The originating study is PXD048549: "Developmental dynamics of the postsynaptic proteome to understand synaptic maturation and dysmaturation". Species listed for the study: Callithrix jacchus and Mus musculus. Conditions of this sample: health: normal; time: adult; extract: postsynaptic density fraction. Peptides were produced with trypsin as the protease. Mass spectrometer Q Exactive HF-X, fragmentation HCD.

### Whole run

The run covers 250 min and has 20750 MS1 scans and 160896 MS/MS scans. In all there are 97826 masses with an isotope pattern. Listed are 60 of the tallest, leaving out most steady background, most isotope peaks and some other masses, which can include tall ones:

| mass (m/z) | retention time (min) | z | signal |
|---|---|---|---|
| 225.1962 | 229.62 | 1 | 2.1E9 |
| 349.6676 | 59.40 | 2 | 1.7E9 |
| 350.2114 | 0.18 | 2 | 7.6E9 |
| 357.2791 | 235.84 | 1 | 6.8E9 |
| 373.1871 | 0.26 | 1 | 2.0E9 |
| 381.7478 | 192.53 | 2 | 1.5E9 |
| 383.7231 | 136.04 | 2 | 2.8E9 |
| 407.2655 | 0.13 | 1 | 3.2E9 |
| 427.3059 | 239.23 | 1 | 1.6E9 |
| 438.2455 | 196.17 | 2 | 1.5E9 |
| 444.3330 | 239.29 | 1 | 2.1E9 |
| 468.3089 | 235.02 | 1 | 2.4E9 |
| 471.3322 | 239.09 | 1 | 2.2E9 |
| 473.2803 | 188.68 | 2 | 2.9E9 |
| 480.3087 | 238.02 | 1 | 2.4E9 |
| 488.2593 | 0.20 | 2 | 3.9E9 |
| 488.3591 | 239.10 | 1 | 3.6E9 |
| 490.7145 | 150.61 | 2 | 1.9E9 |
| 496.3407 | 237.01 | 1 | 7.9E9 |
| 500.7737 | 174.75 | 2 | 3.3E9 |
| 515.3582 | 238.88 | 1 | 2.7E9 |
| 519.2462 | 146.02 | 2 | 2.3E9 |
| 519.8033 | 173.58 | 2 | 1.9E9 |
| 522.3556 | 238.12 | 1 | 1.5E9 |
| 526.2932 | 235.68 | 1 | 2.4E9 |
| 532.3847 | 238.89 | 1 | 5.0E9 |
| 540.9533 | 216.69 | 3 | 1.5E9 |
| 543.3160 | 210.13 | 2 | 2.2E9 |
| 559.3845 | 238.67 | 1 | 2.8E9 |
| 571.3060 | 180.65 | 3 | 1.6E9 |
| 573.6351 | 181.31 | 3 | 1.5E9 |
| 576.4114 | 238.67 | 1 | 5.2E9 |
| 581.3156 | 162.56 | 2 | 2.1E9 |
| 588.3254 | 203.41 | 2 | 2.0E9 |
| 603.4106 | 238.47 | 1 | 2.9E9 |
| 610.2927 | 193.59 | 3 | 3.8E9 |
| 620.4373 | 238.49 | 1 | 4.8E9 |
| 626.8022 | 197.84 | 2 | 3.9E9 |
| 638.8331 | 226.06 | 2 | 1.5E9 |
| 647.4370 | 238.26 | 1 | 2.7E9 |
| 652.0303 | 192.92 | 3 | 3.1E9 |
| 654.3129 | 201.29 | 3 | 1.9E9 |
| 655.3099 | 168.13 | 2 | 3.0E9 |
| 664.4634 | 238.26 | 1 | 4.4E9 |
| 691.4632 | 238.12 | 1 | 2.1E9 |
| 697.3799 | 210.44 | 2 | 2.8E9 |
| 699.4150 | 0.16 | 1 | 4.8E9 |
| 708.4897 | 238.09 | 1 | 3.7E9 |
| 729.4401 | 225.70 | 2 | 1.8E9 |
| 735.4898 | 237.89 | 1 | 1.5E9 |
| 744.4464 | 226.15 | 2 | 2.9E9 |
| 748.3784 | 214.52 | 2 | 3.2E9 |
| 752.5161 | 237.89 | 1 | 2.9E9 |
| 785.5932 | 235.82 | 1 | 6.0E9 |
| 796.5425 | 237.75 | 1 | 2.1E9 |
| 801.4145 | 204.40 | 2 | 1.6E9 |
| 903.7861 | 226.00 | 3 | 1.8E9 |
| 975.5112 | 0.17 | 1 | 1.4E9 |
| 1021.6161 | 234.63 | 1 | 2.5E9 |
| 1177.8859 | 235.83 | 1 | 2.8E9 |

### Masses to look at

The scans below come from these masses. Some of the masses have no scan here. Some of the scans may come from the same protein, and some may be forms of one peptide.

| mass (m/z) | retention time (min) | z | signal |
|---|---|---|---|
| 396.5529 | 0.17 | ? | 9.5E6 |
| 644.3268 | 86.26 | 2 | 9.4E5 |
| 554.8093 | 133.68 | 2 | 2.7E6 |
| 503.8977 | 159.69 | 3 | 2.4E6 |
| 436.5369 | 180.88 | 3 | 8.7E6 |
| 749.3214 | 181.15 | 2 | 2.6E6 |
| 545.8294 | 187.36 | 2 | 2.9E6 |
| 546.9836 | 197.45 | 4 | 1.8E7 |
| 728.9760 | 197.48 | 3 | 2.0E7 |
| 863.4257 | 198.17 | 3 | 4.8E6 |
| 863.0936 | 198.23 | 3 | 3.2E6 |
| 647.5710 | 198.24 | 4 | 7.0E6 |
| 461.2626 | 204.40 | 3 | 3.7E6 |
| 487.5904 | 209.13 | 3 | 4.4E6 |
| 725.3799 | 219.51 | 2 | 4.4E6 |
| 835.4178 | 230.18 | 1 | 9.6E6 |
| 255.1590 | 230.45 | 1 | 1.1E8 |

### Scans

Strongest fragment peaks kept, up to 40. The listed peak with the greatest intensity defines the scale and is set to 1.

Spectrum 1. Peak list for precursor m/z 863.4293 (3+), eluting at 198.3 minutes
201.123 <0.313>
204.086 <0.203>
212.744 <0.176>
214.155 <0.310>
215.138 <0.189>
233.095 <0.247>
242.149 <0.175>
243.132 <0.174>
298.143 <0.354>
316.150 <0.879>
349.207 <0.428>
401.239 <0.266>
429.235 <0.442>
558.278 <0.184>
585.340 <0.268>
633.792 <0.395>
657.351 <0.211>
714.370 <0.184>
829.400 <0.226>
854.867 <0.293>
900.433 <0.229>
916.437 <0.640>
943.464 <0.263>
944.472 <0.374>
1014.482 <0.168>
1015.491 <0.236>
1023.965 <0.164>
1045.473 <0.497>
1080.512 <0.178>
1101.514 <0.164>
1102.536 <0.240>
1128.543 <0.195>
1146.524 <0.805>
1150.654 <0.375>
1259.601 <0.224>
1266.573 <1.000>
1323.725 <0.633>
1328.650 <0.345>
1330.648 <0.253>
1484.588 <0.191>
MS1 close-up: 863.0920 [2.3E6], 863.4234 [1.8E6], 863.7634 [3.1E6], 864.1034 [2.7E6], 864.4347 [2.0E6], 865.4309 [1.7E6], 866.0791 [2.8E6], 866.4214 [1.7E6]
Likeliest peptide: LSDLLEVDKDEALTESDEHVTTK picked at isotope +1
Chance of being right: 98%
Source protein: Trafficking protein particle complex subunit 10 (TRAPPC10, U3EYQ7)
Explained peaks:
b2	201.12
int. LT	215.14
int. LE	243.13
b3-H2O	298.14
b3	316.15
y3	349.21
a4	401.24
b4	429.24
y5	585.34
y6	714.37
y7	829.40
y16-H2O^2+	900.43
y8	916.44
y18-H2O^2+	1014.48
y9	1045.47
y10	1146.52
y11	1259.60
b12	1328.65
y12	1330.65

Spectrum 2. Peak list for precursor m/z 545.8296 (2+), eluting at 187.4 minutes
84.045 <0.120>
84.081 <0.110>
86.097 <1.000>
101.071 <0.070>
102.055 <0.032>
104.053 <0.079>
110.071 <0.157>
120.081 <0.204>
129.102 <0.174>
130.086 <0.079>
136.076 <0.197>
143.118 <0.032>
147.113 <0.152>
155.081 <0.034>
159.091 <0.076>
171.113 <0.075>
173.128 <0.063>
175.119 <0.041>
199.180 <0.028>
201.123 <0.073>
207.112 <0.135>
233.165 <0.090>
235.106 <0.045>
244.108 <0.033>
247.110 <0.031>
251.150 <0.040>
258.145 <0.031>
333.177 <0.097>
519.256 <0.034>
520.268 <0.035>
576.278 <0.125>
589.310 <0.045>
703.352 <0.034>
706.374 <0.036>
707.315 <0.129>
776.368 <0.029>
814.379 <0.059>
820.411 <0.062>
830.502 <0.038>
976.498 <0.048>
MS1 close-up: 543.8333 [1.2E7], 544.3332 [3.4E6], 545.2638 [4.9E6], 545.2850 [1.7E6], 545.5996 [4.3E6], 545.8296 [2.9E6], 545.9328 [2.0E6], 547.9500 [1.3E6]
Likeliest peptide: FLDKIDVIK
Chance of being right: 35%
Source protein: Guanine nucleotide-binding protein G(s) subunit alpha (GNAS, A0A8I3WHR2), if the peptide is right
Explained peaks:
immonium K-NH3	84.08
immonium L/I	86.10
immonium F	120.08
y1-H2O	129.10
y1-NH3	130.09
y1	147.11
a2	233.17
y7	830.50

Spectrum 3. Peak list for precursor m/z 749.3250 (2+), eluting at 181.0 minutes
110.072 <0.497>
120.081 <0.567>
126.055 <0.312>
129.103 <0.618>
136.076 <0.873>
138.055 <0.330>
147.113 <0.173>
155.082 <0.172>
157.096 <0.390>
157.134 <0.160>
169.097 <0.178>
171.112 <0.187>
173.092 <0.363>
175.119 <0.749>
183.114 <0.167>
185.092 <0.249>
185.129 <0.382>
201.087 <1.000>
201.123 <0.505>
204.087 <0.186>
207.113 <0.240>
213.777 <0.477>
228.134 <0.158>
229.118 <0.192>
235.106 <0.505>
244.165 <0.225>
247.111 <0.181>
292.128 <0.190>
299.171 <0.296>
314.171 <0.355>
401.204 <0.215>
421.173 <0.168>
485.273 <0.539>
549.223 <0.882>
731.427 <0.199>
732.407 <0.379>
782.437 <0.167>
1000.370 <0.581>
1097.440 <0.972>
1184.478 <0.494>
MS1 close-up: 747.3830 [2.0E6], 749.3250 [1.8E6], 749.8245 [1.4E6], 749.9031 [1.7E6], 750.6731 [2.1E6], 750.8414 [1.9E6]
Likeliest peptide: AEISPPSGMEYC[+58.0055]R
Chance of being right: 90%
Source protein: Trafficking protein particle complex subunit 10 (TRAPPC10, U3EYQ7)
Explained peaks:
immonium Y	136.08
int. SP-CO	157.10
a2	173.09
y1	175.12
int. IS-H2O	183.11
int. SP	185.09
b2	201.09
int. IS	201.12
b3	314.17
b4	401.20
y9^2+	549.22
y9	1097.44
y10	1184.48

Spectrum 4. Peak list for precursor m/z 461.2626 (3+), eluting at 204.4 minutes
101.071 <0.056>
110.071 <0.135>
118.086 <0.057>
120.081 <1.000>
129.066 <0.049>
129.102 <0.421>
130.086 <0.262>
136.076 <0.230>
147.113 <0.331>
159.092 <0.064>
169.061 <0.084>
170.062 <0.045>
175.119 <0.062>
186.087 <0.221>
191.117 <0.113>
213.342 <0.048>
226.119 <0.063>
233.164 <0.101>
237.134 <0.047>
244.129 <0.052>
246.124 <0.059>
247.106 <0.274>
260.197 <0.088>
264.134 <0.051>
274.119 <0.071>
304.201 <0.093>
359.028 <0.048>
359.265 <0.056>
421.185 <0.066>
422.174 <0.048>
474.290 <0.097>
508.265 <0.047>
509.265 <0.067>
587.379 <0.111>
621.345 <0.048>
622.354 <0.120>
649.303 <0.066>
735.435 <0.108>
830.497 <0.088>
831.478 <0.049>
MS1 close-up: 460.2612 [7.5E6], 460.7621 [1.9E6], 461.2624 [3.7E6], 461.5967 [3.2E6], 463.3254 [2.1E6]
Likeliest peptide: QYFLDKIDVIK
Chance of being right: 99%
Source protein: Guanine nucleotide-binding protein G(s) subunit alpha (GNAS, A0A8I3WHR2)
Explained peaks:
a1	101.07
immonium F	120.08
y1-H2O	129.10
y1-NH3	130.09
immonium Y	136.08
y1	147.11
int. DK	244.13
y2	260.20
a2	264.13
b2-H2O	274.12
y3	359.27
b3-H2O	421.19
b3-NH3	422.17
y4	474.29
y5	587.38
b5-H2O	649.30
y7	830.50

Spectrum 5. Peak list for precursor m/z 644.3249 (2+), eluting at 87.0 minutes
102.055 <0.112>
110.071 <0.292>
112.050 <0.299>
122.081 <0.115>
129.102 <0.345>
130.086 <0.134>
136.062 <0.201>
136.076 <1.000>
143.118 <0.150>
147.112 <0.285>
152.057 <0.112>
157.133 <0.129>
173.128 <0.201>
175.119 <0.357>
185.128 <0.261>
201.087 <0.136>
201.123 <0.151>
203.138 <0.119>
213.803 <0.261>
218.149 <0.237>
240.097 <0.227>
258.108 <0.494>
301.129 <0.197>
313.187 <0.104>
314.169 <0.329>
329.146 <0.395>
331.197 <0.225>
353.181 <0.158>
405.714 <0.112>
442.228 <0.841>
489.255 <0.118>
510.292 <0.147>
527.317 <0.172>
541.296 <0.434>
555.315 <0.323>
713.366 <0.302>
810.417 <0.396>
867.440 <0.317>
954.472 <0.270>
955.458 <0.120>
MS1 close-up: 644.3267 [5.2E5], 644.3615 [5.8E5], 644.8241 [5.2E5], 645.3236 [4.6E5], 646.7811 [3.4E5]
Likeliest peptide: unidentified

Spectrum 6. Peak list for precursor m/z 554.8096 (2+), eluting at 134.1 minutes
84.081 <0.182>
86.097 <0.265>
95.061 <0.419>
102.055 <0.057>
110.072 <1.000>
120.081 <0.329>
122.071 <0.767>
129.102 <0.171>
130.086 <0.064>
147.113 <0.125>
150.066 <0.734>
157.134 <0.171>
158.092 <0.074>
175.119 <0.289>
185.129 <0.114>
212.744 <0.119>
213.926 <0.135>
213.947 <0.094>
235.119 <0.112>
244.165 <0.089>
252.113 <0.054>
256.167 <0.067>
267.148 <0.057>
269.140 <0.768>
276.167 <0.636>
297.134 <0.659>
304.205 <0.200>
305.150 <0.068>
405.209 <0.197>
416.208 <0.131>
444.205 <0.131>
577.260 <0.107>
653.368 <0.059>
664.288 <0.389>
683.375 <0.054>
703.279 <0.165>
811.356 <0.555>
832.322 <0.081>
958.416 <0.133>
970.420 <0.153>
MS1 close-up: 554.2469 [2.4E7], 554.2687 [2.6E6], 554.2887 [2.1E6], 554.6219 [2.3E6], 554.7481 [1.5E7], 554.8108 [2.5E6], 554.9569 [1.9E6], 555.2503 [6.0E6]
Likeliest peptide: unidentified

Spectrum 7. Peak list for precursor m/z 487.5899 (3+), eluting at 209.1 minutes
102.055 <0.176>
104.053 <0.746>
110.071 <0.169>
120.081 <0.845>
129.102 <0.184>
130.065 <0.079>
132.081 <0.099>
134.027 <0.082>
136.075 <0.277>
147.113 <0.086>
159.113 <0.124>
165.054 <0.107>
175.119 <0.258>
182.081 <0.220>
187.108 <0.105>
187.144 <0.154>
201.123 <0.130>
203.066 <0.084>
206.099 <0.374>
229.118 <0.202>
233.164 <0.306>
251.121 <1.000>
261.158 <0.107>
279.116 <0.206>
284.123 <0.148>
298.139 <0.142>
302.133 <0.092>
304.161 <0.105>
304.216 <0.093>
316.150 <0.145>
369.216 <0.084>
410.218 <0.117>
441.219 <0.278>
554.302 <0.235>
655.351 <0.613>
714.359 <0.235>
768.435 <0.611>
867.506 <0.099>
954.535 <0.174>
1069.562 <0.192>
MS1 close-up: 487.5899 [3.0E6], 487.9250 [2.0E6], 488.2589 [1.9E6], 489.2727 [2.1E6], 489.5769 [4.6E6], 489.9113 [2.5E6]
Likeliest peptide: MFLDSVLTIHER
Chance of being right: 99%
Source protein: Large ribosomal subunit protein mL48 (MRPL48, F7HW45)
Explained peaks:
immonium E	102.06
immonium M	104.05
immonium H	110.07
immonium F	120.08
int. SV-CO	159.11
y1	175.12
int. SV	187.11
int. LD-CO	201.12
int. DS	203.07
int. LD	229.12
int. FL-CO	233.16
a2	251.12
int. FL	261.16
b2	279.12
int. DSV-H2O	284.12
int. LDS-H2O	298.14
int. DSV	302.13
y2	304.16
int. LDS	316.15
y3	441.22
y4	554.30
y5	655.35
y6	768.44
y7	867.51
y8	954.54
y9	1069.56

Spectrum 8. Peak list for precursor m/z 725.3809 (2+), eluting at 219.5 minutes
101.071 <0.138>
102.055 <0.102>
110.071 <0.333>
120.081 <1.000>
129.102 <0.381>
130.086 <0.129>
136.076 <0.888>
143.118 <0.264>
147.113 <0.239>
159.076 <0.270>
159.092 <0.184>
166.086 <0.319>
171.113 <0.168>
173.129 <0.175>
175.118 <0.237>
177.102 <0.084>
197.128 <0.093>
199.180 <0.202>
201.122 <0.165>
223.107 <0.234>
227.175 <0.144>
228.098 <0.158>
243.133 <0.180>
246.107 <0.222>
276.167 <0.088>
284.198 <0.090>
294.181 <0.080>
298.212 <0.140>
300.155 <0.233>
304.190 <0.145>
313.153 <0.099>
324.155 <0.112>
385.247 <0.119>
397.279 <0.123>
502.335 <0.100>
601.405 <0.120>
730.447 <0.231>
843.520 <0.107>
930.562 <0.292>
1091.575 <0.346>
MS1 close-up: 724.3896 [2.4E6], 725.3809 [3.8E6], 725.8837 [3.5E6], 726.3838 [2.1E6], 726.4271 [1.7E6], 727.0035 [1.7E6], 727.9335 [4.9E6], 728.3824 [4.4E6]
Likeliest peptide: TGSLC[+58.0055]SLEVLITR
Chance of being right: 90%
Source protein: Trafficking protein particle complex subunit 10 (TRAPPC10, U3EYQ7)
Explained peaks:
immonium E	102.06
b2	159.08
y1	175.12
b3-H2O	228.10
b3	246.11
y2	276.17
y4	502.34
y5	601.41
y6	730.45
y7	843.52
y8	930.56
y9	1091.58

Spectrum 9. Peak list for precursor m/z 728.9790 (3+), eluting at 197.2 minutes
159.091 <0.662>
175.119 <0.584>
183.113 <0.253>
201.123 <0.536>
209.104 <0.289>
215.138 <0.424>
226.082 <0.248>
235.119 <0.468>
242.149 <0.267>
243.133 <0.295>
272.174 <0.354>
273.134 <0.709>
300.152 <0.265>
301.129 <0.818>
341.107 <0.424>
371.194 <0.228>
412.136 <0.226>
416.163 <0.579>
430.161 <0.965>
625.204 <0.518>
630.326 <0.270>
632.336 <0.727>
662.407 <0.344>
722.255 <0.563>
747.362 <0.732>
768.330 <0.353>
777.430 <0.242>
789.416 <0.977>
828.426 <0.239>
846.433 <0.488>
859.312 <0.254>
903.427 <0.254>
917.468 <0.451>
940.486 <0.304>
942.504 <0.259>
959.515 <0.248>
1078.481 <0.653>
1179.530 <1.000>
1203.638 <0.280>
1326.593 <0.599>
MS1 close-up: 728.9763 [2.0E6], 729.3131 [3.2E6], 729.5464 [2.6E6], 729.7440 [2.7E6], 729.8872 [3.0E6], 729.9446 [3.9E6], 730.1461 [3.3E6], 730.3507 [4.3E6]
Likeliest peptide: HYC[+58.0055]YPHFTC[+58.0055]AVDTENIR
Chance of being right: 99%
Source protein: Guanine nucleotide-binding protein G(s) subunit alpha (GNAS, A0A8I3WHR2) (or a close relative)
Explained peaks:
y1	175.12
int. PH	235.12
a2	273.13
b2	301.13
b6^2+	430.16
b4	625.20
y5	632.34
b5	722.26
y6	747.36
y7-H2O	828.43
y7	846.43
b6	859.31
y8	917.47
y9	1078.48
y10	1179.53
y11	1326.59

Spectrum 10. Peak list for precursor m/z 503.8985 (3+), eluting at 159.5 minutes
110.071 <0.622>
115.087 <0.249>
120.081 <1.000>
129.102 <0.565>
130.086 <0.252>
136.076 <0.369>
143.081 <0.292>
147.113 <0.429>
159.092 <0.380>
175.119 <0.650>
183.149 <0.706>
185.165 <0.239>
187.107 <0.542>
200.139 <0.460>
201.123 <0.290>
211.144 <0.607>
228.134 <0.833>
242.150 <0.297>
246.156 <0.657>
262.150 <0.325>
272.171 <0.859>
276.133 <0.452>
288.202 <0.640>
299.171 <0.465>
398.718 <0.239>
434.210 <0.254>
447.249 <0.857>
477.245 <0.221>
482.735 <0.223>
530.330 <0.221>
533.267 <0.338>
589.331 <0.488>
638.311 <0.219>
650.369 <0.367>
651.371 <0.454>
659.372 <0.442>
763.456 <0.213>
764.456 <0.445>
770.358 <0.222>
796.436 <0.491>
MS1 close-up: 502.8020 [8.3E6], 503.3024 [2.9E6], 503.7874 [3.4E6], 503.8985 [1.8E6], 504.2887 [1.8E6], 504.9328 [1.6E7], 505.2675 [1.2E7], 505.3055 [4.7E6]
Likeliest peptide: WTEEPPPSLHC[+58.0055]R
Chance of being right: 90%
Source protein: Trafficking protein particle complex subunit 10 (TRAPPC10, U3EYQ7)
Explained peaks:
immonium H	110.07
immonium W	159.09
y1	175.12
y7^2+	434.21
y8^2+	482.74
y6	770.36

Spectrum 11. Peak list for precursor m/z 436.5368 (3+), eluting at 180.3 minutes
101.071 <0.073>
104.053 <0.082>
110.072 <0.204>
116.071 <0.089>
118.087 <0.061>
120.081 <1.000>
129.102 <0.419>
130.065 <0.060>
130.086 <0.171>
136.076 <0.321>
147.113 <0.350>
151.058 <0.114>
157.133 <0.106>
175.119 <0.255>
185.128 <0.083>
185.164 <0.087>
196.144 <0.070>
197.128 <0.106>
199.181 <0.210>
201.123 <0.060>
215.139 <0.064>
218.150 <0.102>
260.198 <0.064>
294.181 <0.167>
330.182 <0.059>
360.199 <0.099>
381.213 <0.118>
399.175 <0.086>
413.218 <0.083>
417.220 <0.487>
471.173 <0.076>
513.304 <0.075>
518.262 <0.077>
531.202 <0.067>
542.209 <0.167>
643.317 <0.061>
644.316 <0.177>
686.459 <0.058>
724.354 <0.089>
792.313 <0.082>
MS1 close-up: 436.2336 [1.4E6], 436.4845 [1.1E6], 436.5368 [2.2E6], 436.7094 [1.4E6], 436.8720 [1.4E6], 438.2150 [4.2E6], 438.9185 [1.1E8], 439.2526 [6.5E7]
Likeliest peptide: NFHMFDVGGQR
Chance of being right: 99%
Source protein: Guanine nucleotide-binding protein G(s) subunit alpha (GNAS, A0A8I3WHR2) (or a close relative)
Explained peaks:
immonium Q	101.07
immonium M	104.05
immonium H	110.07
immonium F	120.08
y1	175.12
y3	360.20
b3	399.18
y4	417.22
int. HMFD	531.20
b6	792.31

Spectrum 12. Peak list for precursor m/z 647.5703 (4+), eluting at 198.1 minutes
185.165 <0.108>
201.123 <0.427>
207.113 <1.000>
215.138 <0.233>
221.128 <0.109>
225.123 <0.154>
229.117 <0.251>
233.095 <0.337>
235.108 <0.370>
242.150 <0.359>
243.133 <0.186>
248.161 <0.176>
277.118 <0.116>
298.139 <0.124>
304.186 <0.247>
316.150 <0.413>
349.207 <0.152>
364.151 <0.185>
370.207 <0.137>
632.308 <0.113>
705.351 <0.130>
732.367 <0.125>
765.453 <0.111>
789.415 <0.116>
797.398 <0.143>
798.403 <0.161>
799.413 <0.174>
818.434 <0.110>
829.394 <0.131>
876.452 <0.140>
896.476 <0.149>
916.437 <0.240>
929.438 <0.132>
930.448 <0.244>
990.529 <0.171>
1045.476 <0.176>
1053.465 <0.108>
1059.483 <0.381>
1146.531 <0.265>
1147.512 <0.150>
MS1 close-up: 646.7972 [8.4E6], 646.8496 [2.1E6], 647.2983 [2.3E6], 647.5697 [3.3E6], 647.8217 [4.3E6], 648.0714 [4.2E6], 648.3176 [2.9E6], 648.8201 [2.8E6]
Likeliest peptide: LSDLLEVDKDEALTESDEHVTTK
Chance of being right: 90%
Source protein: Trafficking protein particle complex subunit 10 (TRAPPC10, U3EYQ7)
Explained peaks:
b2	201.12
y2	248.16
b3-H2O	298.14
b3	316.15
y3	349.21
y7	829.39
y8	916.44
y9	1045.48
y10	1146.53

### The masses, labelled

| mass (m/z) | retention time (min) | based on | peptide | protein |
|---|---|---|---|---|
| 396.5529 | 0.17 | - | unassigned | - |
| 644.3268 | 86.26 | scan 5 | unassigned | - |
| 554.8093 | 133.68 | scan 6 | unassigned | - |
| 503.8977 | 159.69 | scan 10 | WTEEPPPSLHC[+58.0055]R | TRAPPC10 |
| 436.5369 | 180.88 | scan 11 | NFHMFDVGGQR | GNAS (or a close relative) |
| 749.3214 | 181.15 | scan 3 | AEISPPSGMEYC[+58.0055]R | TRAPPC10 |
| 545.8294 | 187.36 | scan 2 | FLDKIDVIK (only a guess) | GNAS, if the peptide is right |
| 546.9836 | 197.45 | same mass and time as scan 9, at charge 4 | HYC[+58.0055]YPHFTC[+58.0055]AVDTENIR | GNAS (or a close relative) |
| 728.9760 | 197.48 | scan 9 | HYC[+58.0055]YPHFTC[+58.0055]AVDTENIR | GNAS (or a close relative) |
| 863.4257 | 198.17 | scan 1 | LSDLLEVDKDEALTESDEHVTTK picked at isotope +1 | TRAPPC10 |
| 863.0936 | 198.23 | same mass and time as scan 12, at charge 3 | LSDLLEVDKDEALTESDEHVTTK | TRAPPC10 |
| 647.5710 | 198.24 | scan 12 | LSDLLEVDKDEALTESDEHVTTK | TRAPPC10 |
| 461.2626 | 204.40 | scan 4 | QYFLDKIDVIK | GNAS |
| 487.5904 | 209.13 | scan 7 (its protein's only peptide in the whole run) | MFLDSVLTIHER | MRPL48 (rests on one peptide) |
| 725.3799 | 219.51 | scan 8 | TGSLC[+58.0055]SLEVLITR | TRAPPC10 |
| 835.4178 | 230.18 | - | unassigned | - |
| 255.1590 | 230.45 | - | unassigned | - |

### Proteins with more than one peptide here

- Scans 1, 3, 8, 10 and 12: 4 peptides of Trafficking protein particle complex subunit 10 (TRAPPC10, U3EYQ7). These scans cover residues 1015-1026 and 1063-1111 of its 1259 residues.
- Scans 4, 9 and 11: 3 peptides of Guanine nucleotide-binding protein G(s) subunit alpha (GNAS, A0A8I3WHR2). These scans cover residues 829-839, 871-881 and 1010-1026 of its 1047 residues. 2 of the peptides could also come from a close relative. Scan 2 may belong here too.